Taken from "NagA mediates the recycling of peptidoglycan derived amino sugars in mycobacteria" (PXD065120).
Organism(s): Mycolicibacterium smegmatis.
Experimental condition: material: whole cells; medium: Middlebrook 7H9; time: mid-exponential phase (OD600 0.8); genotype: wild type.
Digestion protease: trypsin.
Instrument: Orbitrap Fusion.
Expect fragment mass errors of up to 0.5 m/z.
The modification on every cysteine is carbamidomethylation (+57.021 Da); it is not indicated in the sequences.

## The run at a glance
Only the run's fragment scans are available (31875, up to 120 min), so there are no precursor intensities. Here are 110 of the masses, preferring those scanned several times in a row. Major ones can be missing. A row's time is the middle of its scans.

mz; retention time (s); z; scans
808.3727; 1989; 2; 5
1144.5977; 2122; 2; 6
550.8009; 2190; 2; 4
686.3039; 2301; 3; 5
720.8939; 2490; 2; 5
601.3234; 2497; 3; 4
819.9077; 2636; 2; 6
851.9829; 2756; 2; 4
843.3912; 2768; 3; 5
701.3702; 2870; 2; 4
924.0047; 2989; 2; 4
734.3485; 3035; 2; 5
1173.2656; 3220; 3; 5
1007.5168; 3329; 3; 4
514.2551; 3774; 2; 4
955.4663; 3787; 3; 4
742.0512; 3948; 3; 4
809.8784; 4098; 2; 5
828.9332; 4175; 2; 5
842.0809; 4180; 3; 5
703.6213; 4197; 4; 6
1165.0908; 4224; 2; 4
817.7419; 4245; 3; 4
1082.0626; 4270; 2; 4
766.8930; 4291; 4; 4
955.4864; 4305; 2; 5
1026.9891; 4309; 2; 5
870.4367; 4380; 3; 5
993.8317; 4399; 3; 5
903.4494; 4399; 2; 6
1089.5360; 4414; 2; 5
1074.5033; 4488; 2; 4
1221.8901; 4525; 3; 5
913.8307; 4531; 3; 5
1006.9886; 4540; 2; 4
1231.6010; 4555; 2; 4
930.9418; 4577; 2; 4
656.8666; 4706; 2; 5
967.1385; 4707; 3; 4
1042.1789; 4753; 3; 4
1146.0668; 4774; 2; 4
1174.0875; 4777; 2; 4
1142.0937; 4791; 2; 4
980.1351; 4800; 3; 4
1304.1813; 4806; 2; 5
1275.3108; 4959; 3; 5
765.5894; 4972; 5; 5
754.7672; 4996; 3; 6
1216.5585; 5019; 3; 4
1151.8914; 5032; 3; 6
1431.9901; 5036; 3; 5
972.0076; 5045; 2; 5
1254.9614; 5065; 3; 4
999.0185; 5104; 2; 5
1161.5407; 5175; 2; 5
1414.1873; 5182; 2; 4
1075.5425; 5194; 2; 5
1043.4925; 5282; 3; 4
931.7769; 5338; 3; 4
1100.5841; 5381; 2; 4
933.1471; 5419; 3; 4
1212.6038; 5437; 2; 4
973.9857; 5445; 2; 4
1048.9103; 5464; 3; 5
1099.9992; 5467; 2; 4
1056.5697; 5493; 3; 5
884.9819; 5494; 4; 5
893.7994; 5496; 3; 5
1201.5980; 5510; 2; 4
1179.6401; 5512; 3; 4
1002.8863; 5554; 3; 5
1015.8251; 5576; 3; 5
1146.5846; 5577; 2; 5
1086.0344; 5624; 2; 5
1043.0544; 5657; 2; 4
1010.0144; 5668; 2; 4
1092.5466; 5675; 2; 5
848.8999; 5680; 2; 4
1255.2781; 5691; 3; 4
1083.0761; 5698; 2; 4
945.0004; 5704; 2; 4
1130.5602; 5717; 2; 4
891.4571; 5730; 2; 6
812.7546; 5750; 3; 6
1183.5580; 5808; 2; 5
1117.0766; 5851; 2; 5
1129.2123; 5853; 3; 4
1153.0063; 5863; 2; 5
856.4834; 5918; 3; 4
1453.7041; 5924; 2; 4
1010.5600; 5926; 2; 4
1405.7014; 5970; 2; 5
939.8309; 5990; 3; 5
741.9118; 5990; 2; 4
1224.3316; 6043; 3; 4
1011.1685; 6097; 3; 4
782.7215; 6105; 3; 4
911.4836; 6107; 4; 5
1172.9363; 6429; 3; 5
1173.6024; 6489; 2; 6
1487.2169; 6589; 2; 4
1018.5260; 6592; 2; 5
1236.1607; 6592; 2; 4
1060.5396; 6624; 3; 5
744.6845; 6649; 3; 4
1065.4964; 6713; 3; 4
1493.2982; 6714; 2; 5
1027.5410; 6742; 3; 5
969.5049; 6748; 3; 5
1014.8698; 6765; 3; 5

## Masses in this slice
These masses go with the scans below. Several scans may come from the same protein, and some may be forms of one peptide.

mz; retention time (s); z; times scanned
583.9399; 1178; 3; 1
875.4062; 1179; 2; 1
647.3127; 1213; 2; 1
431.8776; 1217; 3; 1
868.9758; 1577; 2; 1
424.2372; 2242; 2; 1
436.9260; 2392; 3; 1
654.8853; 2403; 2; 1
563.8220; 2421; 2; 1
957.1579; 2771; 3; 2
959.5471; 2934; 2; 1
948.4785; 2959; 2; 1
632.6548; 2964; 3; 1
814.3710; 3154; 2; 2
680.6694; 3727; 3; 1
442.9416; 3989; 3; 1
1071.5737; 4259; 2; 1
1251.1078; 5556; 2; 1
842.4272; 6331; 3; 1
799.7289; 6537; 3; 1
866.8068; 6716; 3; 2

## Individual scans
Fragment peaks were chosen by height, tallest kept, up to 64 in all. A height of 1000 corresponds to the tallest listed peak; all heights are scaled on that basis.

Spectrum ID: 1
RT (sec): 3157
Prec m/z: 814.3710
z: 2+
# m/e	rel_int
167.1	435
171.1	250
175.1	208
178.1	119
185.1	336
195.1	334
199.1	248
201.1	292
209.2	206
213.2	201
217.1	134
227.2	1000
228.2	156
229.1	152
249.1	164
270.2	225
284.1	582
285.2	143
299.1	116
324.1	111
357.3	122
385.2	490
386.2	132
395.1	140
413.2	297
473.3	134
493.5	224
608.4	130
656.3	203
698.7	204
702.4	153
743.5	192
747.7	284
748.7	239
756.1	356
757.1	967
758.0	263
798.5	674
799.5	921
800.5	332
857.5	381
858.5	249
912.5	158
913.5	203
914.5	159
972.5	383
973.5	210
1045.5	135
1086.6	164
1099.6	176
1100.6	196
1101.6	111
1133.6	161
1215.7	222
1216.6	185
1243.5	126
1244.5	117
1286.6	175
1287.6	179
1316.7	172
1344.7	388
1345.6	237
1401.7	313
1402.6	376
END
Possible sequences:
- DIRPLFDDNEEGHA: very strong, 99%
Labelled peaks: 201.1 -> a2, 209.2 -> y2-H2O, 227.2 -> y2, 229.1 -> b2, 284.1 -> y3, 357.3 -> a3, 385.2 -> b3, 395.1 -> y4-H2O, 413.2 -> y4, 608.4 -> b10^2, 656.3 -> y6, 757.1 -> y13^2, 857.5 -> b7, 858.5 -> b7 iso1, 972.5 -> b8, 973.5 -> b8 iso1, 1086.6 -> b9, 1215.7 -> b10, 1216.6 -> b10 iso1, 1243.5 -> y11, 1244.5 -> y11 iso1, 1316.7 -> a11, 1344.7 -> b11, 1345.6 -> b11 iso1, 1401.7 -> b12

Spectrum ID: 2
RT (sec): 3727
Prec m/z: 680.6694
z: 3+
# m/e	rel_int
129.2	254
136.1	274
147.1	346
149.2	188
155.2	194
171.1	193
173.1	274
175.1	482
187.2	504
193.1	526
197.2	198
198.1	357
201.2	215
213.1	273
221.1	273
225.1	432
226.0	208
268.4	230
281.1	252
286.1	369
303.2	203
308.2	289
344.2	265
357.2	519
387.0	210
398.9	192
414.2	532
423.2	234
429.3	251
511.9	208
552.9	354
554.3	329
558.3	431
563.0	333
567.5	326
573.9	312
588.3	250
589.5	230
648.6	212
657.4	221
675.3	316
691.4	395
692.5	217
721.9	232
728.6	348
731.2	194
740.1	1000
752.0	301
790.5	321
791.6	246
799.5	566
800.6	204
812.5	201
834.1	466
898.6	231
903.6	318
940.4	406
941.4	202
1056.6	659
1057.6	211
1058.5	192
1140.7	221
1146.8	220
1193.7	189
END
Possible sequences:
- QNMGMPGMHGTVAAVAALQR: very strong, 99%
Labelled peaks: 175.1 -> y1, 225.1 -> b2-H2O, 303.2 -> y2, 398.9 -> y12^3, 414.2 -> b4-NH3, 558.3 -> y5, 588.3 -> y12-H2O^2, 657.4 -> y6, 691.4 -> y14^2, 728.6 -> y7, 740.1 -> y15^2, 799.5 -> y8, 800.6 -> y8 iso1, 834.1 -> y17^2, 898.6 -> y9, 1056.6 -> y11, 1057.6 -> y11 iso1, 1193.7 -> y12

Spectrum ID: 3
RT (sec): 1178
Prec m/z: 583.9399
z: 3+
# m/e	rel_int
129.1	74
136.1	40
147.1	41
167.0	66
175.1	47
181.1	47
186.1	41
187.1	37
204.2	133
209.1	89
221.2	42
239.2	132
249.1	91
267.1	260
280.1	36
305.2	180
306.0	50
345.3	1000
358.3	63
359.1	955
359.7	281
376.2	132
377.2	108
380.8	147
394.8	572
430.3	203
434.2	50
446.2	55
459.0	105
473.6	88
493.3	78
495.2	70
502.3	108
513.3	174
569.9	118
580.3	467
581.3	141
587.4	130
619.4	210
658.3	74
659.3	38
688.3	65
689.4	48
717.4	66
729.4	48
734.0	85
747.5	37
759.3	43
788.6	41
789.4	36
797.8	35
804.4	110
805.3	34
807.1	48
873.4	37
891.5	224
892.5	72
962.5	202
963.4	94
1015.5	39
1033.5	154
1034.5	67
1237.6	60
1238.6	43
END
Possible sequences:
- HEQGAGHAASGYAHATGK: very strong, 99%
Labelled peaks: 129.1 -> y1-H2O, 136.1 -> imm. Y, 147.1 -> y1, 186.1 -> y2-H2O, 204.2 -> y2, 239.2 -> a2, 249.1 -> b2-H2O, 267.1 -> b2, 305.2 -> y3, 345.3 -> y11^3, 358.3 -> y4-H2O, 359.1 -> b7^2, 376.2 -> y4, 394.8 -> b8^2, 430.3 -> b9^2, 434.2 -> b4-H2O, 446.2 -> y9^2, 459.0 -> b14^3, 473.6 -> b10^2, 493.3 -> b11-H2O^2, 502.3 -> b11^2, 513.3 -> y5, 580.3 -> b6, 581.3 -> b6 iso1, 619.4 -> b13^2, 717.4 -> b7, 729.4 -> y7-H2O, 747.5 -> y7, 804.4 -> y8, 805.3 -> y8 iso1, 807.1 -> y17^2, 873.4 -> y9-H2O, 891.5 -> y9, 892.5 -> y9 iso1, 962.5 -> y10, 963.4 -> y10 iso1, 1015.5 -> y11-H2O, 1033.5 -> y11, 1034.5 -> y11 iso1, 1237.6 -> b13, 1238.6 -> b13 iso1

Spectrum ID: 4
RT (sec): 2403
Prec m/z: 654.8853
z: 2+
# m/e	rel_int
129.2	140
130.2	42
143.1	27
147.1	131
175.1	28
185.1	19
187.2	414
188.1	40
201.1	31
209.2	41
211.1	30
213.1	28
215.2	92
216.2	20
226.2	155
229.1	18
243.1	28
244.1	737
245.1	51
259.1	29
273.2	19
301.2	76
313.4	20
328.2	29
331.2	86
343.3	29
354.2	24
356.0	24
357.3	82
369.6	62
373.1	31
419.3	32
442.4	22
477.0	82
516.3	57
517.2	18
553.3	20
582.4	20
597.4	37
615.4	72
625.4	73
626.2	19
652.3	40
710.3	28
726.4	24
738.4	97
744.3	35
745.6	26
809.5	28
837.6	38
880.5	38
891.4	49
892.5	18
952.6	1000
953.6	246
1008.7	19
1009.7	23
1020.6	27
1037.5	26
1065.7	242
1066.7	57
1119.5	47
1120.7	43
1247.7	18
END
Possible sequences:
- SGRPGAVLVDIPK: very strong, 99%
Labelled peaks: 129.2 -> y1-H2O, 147.1 -> y1, 226.2 -> y2-H2O, 244.1 -> y2, 273.2 -> a3, 301.2 -> b3, 357.3 -> y3, 477.0 -> b10^2, 597.4 -> a7, 625.4 -> b7, 626.2 -> b7 iso1, 738.4 -> b8, 809.5 -> a9, 952.6 -> b10, 953.6 -> b10 iso1, 1008.7 -> y10, 1065.7 -> b11, 1066.7 -> b11 iso1

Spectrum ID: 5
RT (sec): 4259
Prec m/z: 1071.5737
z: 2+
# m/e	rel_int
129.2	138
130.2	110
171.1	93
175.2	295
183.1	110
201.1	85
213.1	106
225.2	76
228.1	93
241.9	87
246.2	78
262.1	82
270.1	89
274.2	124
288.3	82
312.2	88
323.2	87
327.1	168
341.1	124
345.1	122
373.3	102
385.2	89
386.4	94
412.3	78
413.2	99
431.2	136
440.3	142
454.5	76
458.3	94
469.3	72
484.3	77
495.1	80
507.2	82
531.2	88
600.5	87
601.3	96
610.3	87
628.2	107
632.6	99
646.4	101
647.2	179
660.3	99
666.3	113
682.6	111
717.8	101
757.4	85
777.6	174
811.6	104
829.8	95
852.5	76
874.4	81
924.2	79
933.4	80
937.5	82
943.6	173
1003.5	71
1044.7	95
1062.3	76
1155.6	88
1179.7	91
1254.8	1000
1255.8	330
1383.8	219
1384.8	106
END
Possible sequences:
- IGSTVSDVEPLTGGTQNIVVR: very strong, 99%
Labelled peaks: 171.1 -> b2, 175.2 -> y1, 274.2 -> y2, 341.1 -> b4-H2O, 373.3 -> y3, 440.3 -> b5-H2O, 458.3 -> b5, 469.3 -> y4-NH3, 600.5 -> y5, 660.3 -> b7, 811.6 -> y7-H2O, 943.6 -> y9, 1044.7 -> y10, 1254.8 -> y12, 1255.8 -> y12 iso1, 1383.8 -> y13, 1384.8 -> y13 iso1

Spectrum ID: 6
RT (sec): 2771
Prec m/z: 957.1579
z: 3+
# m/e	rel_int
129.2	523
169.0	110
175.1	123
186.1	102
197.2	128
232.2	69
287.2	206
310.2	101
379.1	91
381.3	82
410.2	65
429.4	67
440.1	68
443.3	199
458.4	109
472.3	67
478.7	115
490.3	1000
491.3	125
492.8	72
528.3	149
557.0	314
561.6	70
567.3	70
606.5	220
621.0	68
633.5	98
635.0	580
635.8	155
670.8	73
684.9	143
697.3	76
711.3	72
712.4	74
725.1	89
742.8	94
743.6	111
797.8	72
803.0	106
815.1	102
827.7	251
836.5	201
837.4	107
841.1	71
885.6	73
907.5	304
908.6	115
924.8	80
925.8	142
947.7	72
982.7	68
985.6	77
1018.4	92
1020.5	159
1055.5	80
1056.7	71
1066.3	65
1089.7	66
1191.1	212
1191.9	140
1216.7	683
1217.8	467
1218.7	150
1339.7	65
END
Possible sequences:
- AFERDHEVAGVGVTGKPVIAGSSDPAFR: very strong, 99%
Labelled peaks: 175.1 -> y1, 197.2 -> y3^2, 310.2 -> b5^2, 443.3 -> b7^2, 472.3 -> y4-H2O, 490.3 -> y4, 491.3 -> y4 iso1, 492.8 -> b8^2, 528.3 -> b9^2, 557.0 -> b10^2, 606.5 -> b11^2, 635.0 -> b12^2, 827.7 -> b16^2, 836.5 -> y8, 837.4 -> y8 iso1, 885.6 -> b7, 907.5 -> y9, 908.6 -> y9 iso1, 925.8 -> b18^2, 1020.5 -> y10, 1055.5 -> b9, 1089.7 -> b22^2, 1191.1 -> b24^2, 1216.7 -> y12, 1217.8 -> y12 iso1

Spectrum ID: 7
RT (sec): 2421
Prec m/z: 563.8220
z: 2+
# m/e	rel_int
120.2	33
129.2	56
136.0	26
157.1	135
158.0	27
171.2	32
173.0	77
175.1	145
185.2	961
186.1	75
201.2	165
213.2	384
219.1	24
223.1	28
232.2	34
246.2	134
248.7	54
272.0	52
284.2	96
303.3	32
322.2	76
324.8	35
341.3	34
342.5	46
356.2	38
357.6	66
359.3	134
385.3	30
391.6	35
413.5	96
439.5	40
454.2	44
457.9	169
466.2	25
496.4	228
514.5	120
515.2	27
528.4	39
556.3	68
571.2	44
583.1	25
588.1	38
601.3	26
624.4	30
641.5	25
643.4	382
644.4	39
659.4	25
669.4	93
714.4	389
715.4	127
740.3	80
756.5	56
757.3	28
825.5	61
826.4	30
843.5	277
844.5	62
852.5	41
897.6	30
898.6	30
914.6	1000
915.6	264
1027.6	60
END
Possible sequences:
- VIAEAFHIAR: very strong, 99%
Labelled peaks: 120.2 -> imm. F, 157.1 -> y1-H2O, 175.1 -> y1, 185.2 -> a2, 213.2 -> b2, 246.2 -> y2, 284.2 -> b3, 322.2 -> y5^2, 341.3 -> y3-H2O, 359.3 -> y3, 385.3 -> a4, 413.5 -> y7-H2O^2 or b4, 457.9 -> y8^2, 496.4 -> y4, 514.5 -> y9^2, 643.4 -> y5, 644.4 -> y5 iso1, 714.4 -> y6, 715.4 -> y6 iso1, 825.5 -> y7-H2O, 843.5 -> y7, 844.5 -> y7 iso1, 897.6 -> y8-NH3, 914.6 -> y8, 915.6 -> y8 iso1, 1027.6 -> y9

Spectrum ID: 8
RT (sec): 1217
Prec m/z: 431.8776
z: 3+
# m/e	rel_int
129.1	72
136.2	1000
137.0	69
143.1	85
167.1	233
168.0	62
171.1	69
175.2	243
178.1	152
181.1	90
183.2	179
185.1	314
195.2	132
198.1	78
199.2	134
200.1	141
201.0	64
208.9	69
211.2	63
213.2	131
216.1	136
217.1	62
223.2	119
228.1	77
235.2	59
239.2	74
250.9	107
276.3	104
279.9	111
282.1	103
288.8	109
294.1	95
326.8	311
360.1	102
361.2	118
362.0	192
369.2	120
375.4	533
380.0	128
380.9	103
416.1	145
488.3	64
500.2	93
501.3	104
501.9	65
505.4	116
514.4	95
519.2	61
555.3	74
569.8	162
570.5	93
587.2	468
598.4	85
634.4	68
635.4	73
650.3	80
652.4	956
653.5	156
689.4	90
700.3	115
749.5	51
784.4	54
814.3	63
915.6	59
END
Possible sequences:
- YSQTNLSTHSR: very strong, 99%
Labelled peaks: 136.2 -> imm. Y, 175.2 -> y1, 200.1 -> y3^2, 223.2 -> a2, 250.9 -> b2 or y4^2, 288.8 -> b5-H2O^2, 294.1 -> y5^2, 361.2 -> b3-H2O, 500.2 -> y4, 587.2 -> y5, 700.3 -> y6, 814.3 -> y7, 915.6 -> y8

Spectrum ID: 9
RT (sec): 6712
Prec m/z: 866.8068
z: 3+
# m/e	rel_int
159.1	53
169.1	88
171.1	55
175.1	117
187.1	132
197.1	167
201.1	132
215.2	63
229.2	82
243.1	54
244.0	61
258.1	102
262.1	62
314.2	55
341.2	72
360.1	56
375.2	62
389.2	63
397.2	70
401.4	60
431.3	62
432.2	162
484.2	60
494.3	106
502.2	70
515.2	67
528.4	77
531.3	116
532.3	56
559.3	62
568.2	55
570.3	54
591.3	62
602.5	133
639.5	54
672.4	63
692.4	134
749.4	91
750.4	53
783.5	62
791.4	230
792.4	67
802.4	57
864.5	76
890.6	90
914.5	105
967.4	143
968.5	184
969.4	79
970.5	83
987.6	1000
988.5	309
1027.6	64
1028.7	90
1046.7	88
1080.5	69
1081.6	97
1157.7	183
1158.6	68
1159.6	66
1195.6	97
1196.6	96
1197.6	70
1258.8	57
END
Possible sequences:
- GEATAELLELAELTGIPVVTTLMAR: very strong, 99%
Labelled peaks: 159.1 -> a2, 169.1 -> b2-H2O, 175.1 -> y1, 187.1 -> b2, 229.2 -> y2-NH3, 258.1 -> b3, 341.2 -> b4-H2O, 494.3 -> y9^2, 531.3 -> a6, 559.3 -> b6, 591.3 -> y5, 672.4 -> b7, 692.4 -> y6, 791.4 -> y7, 792.4 -> y7 iso1, 890.6 -> y8, 914.5 -> b9, 987.6 -> y9, 988.5 -> y9 iso1, 1027.6 -> b10, 1080.5 -> b11-H2O, 1081.6 -> b11-NH3, 1157.7 -> y11, 1158.6 -> y11 iso1, 1258.8 -> y12

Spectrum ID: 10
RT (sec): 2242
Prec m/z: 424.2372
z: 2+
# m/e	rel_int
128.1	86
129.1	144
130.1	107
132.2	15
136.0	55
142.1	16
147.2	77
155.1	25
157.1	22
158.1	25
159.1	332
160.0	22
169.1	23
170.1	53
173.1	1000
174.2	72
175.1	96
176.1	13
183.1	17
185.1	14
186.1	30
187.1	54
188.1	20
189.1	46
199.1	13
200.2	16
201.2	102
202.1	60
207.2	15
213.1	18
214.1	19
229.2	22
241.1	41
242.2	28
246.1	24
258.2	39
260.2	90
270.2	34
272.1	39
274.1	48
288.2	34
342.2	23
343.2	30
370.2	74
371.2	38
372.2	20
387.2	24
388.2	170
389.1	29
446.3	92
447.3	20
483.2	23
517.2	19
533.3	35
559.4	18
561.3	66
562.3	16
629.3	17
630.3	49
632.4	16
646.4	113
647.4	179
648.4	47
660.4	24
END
Possible sequences:
- TVNSWLK: very strong, 98%
Labelled peaks: 129.1 -> y1-H2O, 147.2 -> y1, 159.1 -> imm. W, 173.1 -> a2, 201.2 -> b2, 260.2 -> y2, 446.3 -> y3, 447.3 -> y3 iso1, 533.3 -> y4, 647.4 -> y5, 648.4 -> y5 iso1

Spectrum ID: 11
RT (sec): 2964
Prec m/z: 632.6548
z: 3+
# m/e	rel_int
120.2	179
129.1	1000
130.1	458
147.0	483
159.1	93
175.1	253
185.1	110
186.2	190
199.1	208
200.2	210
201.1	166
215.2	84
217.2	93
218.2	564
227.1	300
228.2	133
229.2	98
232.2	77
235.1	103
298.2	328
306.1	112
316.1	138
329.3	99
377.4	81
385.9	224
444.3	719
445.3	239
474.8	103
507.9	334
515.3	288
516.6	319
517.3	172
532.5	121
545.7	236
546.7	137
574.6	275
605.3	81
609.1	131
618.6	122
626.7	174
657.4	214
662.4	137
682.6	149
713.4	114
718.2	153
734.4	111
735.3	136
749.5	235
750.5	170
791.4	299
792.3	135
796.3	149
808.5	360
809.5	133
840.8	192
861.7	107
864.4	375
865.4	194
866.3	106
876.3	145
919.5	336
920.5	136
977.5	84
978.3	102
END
Possible sequences:
- FDDRVTGKLDSFAPEAK: very strong, 99%
Labelled peaks: 129.1 -> y1-H2O, 147.0 -> y1, 200.2 -> y2-H2O, 218.2 -> y2, 235.1 -> a2, 444.3 -> y4, 445.3 -> y4 iso1, 507.9 -> b9-H2O^2, 515.3 -> y5, 574.6 -> b10^2, 605.3 -> a5, 626.7 -> parent-H2O^3, 662.4 -> y6, 734.4 -> b6, 749.5 -> y7, 791.4 -> b7, 792.3 -> b7 iso1, 808.5 -> y15-H2O^2, 864.4 -> y8, 865.4 -> y8 iso1, 919.5 -> b8, 920.5 -> b8 iso1, 977.5 -> y9

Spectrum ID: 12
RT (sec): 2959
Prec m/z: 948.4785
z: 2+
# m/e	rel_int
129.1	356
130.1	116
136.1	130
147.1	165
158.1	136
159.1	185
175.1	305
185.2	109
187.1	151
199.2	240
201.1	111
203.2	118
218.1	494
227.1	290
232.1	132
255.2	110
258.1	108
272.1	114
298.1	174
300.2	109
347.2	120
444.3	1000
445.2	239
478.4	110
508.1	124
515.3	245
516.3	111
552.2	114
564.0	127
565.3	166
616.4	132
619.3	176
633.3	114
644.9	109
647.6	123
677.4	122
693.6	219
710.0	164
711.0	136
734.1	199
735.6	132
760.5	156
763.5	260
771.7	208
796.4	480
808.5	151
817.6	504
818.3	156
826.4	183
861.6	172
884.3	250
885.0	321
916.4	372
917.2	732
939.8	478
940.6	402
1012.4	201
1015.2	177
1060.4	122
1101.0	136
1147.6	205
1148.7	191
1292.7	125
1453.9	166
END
Same neutral mass as scan 11, in a different charge state and at about the same time. Shared peaks include that scan's y1, y2, y4 and y5.
Possible sequences:
- FDDRVTGKLDSFAPEAK: very strong, 99%
Labelled peaks: 129.1 -> y1-H2O, 147.1 -> y1, 201.1 -> y2-NH3, 218.1 -> y2, 347.2 -> y3, 444.3 -> y4, 445.2 -> y4 iso1, 515.3 -> y5, 616.4 -> b5-NH3, 633.3 -> b5, 817.6 -> y15^2, 939.8 -> parent-H2O^2, 1147.6 -> b10

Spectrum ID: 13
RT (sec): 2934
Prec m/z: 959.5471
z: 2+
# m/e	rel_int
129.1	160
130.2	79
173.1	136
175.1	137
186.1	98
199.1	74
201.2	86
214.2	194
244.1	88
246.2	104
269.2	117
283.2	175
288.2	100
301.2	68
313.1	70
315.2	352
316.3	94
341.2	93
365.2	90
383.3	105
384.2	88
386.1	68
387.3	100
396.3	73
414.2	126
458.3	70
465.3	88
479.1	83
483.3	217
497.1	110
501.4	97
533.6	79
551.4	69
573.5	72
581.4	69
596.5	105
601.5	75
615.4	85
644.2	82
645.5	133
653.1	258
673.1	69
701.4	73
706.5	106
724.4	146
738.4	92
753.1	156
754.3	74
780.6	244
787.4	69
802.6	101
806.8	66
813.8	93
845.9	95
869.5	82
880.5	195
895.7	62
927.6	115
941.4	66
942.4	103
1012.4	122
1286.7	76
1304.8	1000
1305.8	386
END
Possible sequences:
- TVNVSIPTILRPHTGGQK: strong, 90%
Labelled peaks: 129.1 -> y1-H2O, 173.1 -> a2, 201.2 -> b2, 315.2 -> b3, 396.3 -> b4-H2O, 414.2 -> b4, 483.3 -> b5-H2O, 501.4 -> b5, 653.1 -> y12^2, 724.4 -> y7, 753.1 -> y14^2, 802.6 -> y15^2, 880.5 -> y8, 1286.7 -> y12-H2O, 1304.8 -> y12, 1305.8 -> y12 iso1

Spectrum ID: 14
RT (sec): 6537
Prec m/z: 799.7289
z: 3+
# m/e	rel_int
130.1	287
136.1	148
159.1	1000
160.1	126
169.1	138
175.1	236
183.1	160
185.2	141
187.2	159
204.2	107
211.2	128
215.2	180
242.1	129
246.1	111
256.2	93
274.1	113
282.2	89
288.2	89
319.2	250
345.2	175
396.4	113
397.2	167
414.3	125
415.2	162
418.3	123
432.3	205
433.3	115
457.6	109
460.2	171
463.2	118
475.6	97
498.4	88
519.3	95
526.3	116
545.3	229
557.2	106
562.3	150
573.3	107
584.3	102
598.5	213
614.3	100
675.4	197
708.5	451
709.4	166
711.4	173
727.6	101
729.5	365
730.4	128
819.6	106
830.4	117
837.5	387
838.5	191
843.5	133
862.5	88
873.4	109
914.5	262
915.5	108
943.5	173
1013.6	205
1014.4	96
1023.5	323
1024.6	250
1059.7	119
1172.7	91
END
Possible sequences:
- TGTTAEALQLDSWWEYLSGIR: very strong, 99%
Labelled peaks: 136.1 -> imm. Y, 175.1 -> y1, 242.1 -> b3-H2O, 288.2 -> y2, 345.2 -> y3, 415.2 -> y4-NH3 or b5-NH3, 432.3 -> y4 or b5, 545.3 -> y5, 614.3 -> b7-H2O, 708.5 -> y6, 709.4 -> y6 iso1, 837.5 -> y7, 838.5 -> y7 iso1, 873.4 -> b9, 1023.5 -> y8, 1024.6 -> y8 iso1

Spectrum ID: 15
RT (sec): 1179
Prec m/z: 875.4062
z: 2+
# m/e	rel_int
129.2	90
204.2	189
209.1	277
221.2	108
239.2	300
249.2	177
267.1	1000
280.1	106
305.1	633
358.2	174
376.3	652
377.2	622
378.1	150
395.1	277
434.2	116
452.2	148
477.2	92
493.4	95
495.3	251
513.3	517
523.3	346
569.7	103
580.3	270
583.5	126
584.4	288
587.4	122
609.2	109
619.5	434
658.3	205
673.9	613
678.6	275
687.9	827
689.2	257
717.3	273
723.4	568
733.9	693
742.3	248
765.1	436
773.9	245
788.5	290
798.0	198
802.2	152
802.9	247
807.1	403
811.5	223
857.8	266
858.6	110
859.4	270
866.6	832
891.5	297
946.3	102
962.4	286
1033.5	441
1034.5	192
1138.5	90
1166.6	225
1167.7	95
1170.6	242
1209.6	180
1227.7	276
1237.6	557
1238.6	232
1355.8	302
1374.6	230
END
Same neutral mass as scan 3, at another charge and at about the same time. Recurring here: that scan's y2, y3, y4, y5, y9, y10, y11 and y17^2.
Possible sequences:
- HEQGAGHAASGYAHATGK: very strong, 99%
Labelled peaks: 129.2 -> y1-H2O, 204.2 -> y2, 239.2 -> a2, 249.2 -> b2-H2O, 267.1 -> b2, 305.1 -> y3, 358.2 -> y4-H2O, 376.3 -> y4, 395.1 -> b3, 434.2 -> b4-H2O, 452.2 -> b4, 495.3 -> a5 or y5-H2O, 513.3 -> y5, 523.3 -> b5, 580.3 -> b6, 584.4 -> y6, 619.5 -> b13^2, 678.6 -> y15^2, 687.9 -> b14^2, 689.2 -> a7, 717.3 -> b7, 723.4 -> b15^2, 742.3 -> y16^2, 773.9 -> b16^2, 788.5 -> b8, 807.1 -> y17^2, 859.4 -> b9, 866.6 -> parent-H2O^2, 891.5 -> y9, 946.3 -> b10, 962.4 -> y10, 1033.5 -> y11, 1034.5 -> y11 iso1, 1138.5 -> a12, 1166.6 -> b12, 1167.7 -> b12 iso1, 1170.6 -> y12, 1209.6 -> y13-H2O or a13, 1227.7 -> y13, 1237.6 -> b13, 1238.6 -> b13 iso1, 1355.8 -> y15, 1374.6 -> b14

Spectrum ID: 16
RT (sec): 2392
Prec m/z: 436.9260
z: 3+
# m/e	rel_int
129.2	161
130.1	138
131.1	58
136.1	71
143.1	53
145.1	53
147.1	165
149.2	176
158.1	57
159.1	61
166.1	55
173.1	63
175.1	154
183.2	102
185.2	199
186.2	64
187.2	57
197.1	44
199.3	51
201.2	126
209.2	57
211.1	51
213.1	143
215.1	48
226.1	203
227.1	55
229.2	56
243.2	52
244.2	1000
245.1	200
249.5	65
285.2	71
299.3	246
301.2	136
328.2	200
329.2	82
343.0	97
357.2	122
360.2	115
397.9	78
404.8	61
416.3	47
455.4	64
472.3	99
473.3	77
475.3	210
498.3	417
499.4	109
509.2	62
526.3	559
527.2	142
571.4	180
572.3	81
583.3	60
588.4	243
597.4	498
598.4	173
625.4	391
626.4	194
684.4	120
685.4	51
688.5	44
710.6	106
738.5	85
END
The same neutral mass as scan 4, at another charge and at about the same time. Recurring here: that scan's b3, b7, b8, y1, y2 and y3.
Possible sequences:
- SGRPGAVLVDIPK: very strong, 99%
Labelled peaks: 145.1 -> b2, 147.1 -> y1, 244.2 -> y2, 301.2 -> b3, 343.0 -> y6^2, 357.2 -> y3, 472.3 -> y4, 509.2 -> b6-NH3, 526.3 -> b6, 527.2 -> b6 iso1, 571.4 -> y5, 572.3 -> y5 iso1, 625.4 -> b7, 626.4 -> b7 iso1, 684.4 -> y6, 685.4 -> y6 iso1, 738.5 -> b8

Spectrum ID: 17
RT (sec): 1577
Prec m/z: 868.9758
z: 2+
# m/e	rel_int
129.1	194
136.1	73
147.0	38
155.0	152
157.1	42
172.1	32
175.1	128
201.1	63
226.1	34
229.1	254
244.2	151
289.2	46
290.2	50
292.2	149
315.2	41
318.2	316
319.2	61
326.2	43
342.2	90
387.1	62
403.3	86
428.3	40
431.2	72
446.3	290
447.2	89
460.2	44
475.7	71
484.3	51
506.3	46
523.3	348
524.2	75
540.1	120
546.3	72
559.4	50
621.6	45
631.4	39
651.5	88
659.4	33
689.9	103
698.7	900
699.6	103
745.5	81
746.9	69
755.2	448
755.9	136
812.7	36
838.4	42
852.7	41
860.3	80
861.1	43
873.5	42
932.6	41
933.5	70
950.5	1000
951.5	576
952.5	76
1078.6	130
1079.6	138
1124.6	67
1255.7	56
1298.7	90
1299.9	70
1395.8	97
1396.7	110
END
Possible sequences:
- IDLPGYKPTTKPHNR: very strong, 99%
Labelled peaks: 136.1 -> imm. Y, 157.1 -> y1-H2O, 175.1 -> y1, 201.1 -> a2, 229.1 -> b2, 289.2 -> y2, 342.2 -> b3, 475.7 -> y8^2, 506.3 -> y4-NH3, 523.3 -> y4, 524.2 -> y4 iso1, 540.1 -> y9^2, 631.4 -> a6, 651.5 -> y5, 659.4 -> b6, 698.7 -> y12^2, 755.2 -> y13^2, 812.7 -> y14^2, 932.6 -> y8-H2O, 933.5 -> y8-NH3, 950.5 -> y8, 951.5 -> y8 iso1, 1078.6 -> y9, 1298.7 -> y11, 1299.9 -> y11 iso1, 1395.8 -> y12

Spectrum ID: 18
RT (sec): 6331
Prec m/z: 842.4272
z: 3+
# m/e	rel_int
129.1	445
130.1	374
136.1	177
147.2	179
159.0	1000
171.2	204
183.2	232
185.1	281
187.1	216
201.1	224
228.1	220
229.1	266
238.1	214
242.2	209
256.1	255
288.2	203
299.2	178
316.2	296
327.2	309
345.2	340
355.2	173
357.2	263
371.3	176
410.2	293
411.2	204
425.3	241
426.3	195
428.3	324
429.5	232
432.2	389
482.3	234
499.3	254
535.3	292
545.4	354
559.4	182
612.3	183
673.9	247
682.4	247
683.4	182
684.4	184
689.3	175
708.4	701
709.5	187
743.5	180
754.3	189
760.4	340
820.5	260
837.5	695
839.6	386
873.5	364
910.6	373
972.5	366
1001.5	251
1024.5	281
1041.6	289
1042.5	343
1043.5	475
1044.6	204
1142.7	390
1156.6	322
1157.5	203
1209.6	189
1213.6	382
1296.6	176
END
Against scan 14, the neutral mass is about 128.09 Da heavier. Recurring here: that scan's y2, y3, y5, y6 and y7. Moved by the same mass: that scan's b9 to 1001.5 (b10 here).
Possible sequences:
- KTGTTAEALQLDSWWEYLSGIR: very strong, 99%
Labelled peaks: 136.1 -> imm. Y, 159.0 -> imm. W, 288.2 -> y2, 327.2 -> y3-H2O, 345.2 -> y3, 371.3 -> b4-NH3, 432.2 -> y4, 545.4 -> y5, 689.3 -> b7, 708.4 -> y6, 709.5 -> y6 iso1, 760.4 -> b8, 820.5 -> y7-NH3, 837.5 -> y7, 873.5 -> b9, 1001.5 -> b10, 1209.6 -> y9, 1296.6 -> y10

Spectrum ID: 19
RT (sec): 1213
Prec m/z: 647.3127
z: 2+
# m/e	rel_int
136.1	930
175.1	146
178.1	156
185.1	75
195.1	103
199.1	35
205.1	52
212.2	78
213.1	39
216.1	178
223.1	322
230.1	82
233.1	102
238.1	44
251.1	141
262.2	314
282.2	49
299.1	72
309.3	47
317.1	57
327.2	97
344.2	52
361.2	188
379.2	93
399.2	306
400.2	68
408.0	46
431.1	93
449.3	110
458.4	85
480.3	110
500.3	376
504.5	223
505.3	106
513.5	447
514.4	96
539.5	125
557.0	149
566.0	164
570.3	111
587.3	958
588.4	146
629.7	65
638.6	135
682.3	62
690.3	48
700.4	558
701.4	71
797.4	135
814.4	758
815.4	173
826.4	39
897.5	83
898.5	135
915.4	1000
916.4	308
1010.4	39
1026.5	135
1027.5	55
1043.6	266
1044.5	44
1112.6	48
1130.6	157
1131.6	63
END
The same neutral mass as scan 8, in a different charge state and at about the same time. Shared peaks include that scan's y1, y4, y5, y6, y7 and y8.
Possible sequences:
- YSQTNLSTHSR: very strong, 99%
Labelled peaks: 175.1 -> y1, 223.1 -> a2, 233.1 -> b2-H2O, 251.1 -> b2, 262.2 -> y2, 361.2 -> b3-H2O, 379.2 -> b3, 399.2 -> y3, 400.2 -> y3 iso1, 408.0 -> y7^2, 449.3 -> y8-H2O^2, 458.4 -> y8^2, 480.3 -> b4, 500.3 -> y4, 513.5 -> y9-H2O^2, 557.0 -> y10-H2O^2, 566.0 -> y10^2, 570.3 -> y5-NH3, 587.3 -> y5, 588.4 -> y5 iso1, 638.6 -> parent-H2O^2, 682.3 -> y6-H2O, 690.3 -> b6-NH3, 700.4 -> y6, 701.4 -> y6 iso1, 797.4 -> y7-NH3, 814.4 -> y7, 815.4 -> y7 iso1, 897.5 -> y8-H2O, 898.5 -> y8-NH3, 915.4 -> y8, 916.4 -> y8 iso1, 1026.5 -> y9-NH3, 1027.5 -> y9-NH3 iso1, 1043.6 -> y9, 1044.5 -> y9 iso1, 1112.6 -> y10-H2O, 1130.6 -> y10, 1131.6 -> y10 iso1

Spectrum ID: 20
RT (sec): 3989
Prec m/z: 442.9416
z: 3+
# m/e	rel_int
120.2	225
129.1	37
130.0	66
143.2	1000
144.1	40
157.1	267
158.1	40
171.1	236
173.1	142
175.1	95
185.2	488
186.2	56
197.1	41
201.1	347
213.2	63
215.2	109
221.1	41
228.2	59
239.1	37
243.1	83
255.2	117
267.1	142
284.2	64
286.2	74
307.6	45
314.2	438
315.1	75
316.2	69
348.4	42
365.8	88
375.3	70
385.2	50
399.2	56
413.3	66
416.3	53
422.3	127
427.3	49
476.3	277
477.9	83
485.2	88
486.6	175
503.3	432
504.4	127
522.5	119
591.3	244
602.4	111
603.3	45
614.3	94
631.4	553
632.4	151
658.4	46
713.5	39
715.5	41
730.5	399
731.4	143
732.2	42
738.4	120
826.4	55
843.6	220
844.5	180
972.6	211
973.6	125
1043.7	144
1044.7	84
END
Possible sequences:
- AVIAELVQSLRK: very strong, 99%
Labelled peaks: 129.1 -> y1-H2O, 130.0 -> y1-NH3, 143.2 -> a2, 171.1 -> b2, 284.2 -> b3, 286.2 -> y2-NH3, 365.8 -> y6^2, 399.2 -> y3-NH3, 416.3 -> y3, 422.3 -> y7^2, 477.9 -> y8-H2O^2, 485.2 -> y4-H2O, 503.3 -> y4, 504.4 -> y4 iso1, 522.5 -> y9^2, 591.3 -> b11^2, 614.3 -> y5-NH3, 631.4 -> y5, 632.4 -> y5 iso1, 730.5 -> y6, 731.4 -> y6 iso1, 843.6 -> y7, 972.6 -> y8, 973.6 -> y8 iso1, 1043.7 -> y9, 1044.7 -> y9 iso1

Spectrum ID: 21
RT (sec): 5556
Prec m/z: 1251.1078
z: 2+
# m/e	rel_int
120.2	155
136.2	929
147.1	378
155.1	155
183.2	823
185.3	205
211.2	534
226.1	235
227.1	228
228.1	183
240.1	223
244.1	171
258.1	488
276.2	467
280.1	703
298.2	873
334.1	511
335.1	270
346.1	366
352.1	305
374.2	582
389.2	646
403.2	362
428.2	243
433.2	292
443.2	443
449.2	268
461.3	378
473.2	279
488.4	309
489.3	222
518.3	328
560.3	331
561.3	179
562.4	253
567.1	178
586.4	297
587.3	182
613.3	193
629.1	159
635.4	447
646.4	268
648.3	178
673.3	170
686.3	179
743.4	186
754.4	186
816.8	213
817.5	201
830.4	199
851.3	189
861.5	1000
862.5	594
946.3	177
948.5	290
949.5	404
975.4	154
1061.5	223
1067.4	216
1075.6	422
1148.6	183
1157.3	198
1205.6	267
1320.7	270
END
Possible sequences:
- STYPLSYGPQSDGSLSPEFVIEK: very strong, 99%
Labelled peaks: 120.2 -> imm. F, 136.2 -> imm. Y, 147.1 -> y1, 276.2 -> y2, 334.1 -> b3-H2O, 352.1 -> b3, 389.2 -> y3, 449.2 -> b4, 488.4 -> y4, 562.4 -> b5, 635.4 -> y5, 861.5 -> y7, 862.5 -> y7 iso1, 948.5 -> y8, 1061.5 -> y9, 1075.6 -> y20^2, 1148.6 -> y10, 1157.3 -> y21^2, 1205.6 -> y11, 1320.7 -> y12

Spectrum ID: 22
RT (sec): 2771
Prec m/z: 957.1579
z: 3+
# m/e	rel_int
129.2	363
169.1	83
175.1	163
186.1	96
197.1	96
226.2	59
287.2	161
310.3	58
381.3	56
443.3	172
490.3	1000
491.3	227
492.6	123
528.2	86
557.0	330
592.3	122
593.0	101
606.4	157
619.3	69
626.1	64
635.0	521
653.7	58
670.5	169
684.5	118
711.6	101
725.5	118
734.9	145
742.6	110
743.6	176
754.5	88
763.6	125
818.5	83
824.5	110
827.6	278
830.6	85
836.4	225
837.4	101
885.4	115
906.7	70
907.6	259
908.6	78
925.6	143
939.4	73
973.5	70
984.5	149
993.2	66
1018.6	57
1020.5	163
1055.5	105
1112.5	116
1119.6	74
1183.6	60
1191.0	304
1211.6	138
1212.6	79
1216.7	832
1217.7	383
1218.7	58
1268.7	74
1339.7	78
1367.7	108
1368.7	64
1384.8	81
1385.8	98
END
Same precursor as scan 6 and at about the same time. Recurring here: scan 6's b24^2, y1, y3^2, y4, y8, y9, y10 and y12.
Possible sequences:
- AFERDHEVAGVGVTGKPVIAGSSDPAFR: very strong, 99%
Labelled peaks: 175.1 -> y1, 197.1 -> y3^2, 310.3 -> b5^2, 443.3 -> b7^2, 490.3 -> y4, 491.3 -> y4 iso1, 528.2 -> b9^2, 557.0 -> b10^2, 606.4 -> b11^2, 619.3 -> b5, 635.0 -> b12^2, 684.5 -> b13^2, 734.9 -> b14^2, 754.5 -> b15-H2O^2, 763.6 -> b15^2, 818.5 -> b16-H2O^2 or y8-H2O, 827.6 -> b16^2, 836.4 -> y8, 837.4 -> y8 iso1, 885.4 -> b7, 907.6 -> y9, 908.6 -> y9 iso1, 925.6 -> b18^2, 984.5 -> b8, 993.2 -> y21^2, 1020.5 -> y10, 1055.5 -> b9, 1112.5 -> b10, 1119.6 -> y11, 1191.0 -> b24^2, 1211.6 -> b11, 1212.6 -> b11 iso1, 1216.7 -> y12, 1217.7 -> y12 iso1, 1268.7 -> b12, 1367.7 -> b13, 1368.7 -> b13 iso1

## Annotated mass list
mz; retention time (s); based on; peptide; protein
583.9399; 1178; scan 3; HEQGAGHAASGYAHATGK; ilvB
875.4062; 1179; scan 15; HEQGAGHAASGYAHATGK; ilvB
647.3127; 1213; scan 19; YSQTNLSTHSR; ilvB
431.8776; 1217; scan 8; YSQTNLSTHSR; ilvB
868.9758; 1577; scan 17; IDLPGYKPTTKPHNR; ilvB
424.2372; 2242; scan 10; TVNSWLK; Uncharacterized protein (I7G314)
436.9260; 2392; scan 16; SGRPGAVLVDIPK; ilvB
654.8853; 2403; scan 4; SGRPGAVLVDIPK; ilvB
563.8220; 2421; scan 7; VIAEAFHIAR; ilvB
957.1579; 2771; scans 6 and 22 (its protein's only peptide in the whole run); AFERDHEVAGVGVTGKPVIAGSSDPAFR; OsmC-like protein (A0QPX5) (rests on one peptide)
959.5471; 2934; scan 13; TVNVSIPTILRPHTGGQK; ThiS family protein (A0R1X3)
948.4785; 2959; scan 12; FDDRVTGKLDSFAPEAK; ilvB
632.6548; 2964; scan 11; FDDRVTGKLDSFAPEAK; ilvB
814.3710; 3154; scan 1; DIRPLFDDNEEGHA; ilvB
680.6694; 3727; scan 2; QNMGMPGMHGTVAAVAALQR; ilvB
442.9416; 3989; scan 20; AVIAELVQSLRK; ilvB
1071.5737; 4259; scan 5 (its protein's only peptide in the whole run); IGSTVSDVEPLTGGTQNIVVR; Aminoglycoside phosphotransferase (A0QR69) (rests on one peptide)
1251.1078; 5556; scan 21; STYPLSYGPQSDGSLSPEFVIEK; ilvB
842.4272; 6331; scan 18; KTGTTAEALQLDSWWEYLSGIR; ilvB
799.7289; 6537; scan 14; TGTTAEALQLDSWWEYLSGIR; ilvB
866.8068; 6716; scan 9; GEATAELLELAELTGIPVVTTLMAR; ilvB

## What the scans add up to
- Scans 1, 2, 3, 4, 7, 8, 9, 11, 12, 14, 15, 16, 17, 18, 19, 20 and 21: 13 peptides of Acetolactate synthase (ilvB, I7FZV4). These scans cover residues 83-100, 174-196, 211-225, 251-275, 284-303, 314-330, 357-412, 525-535 and 605-618 of its 618 residues.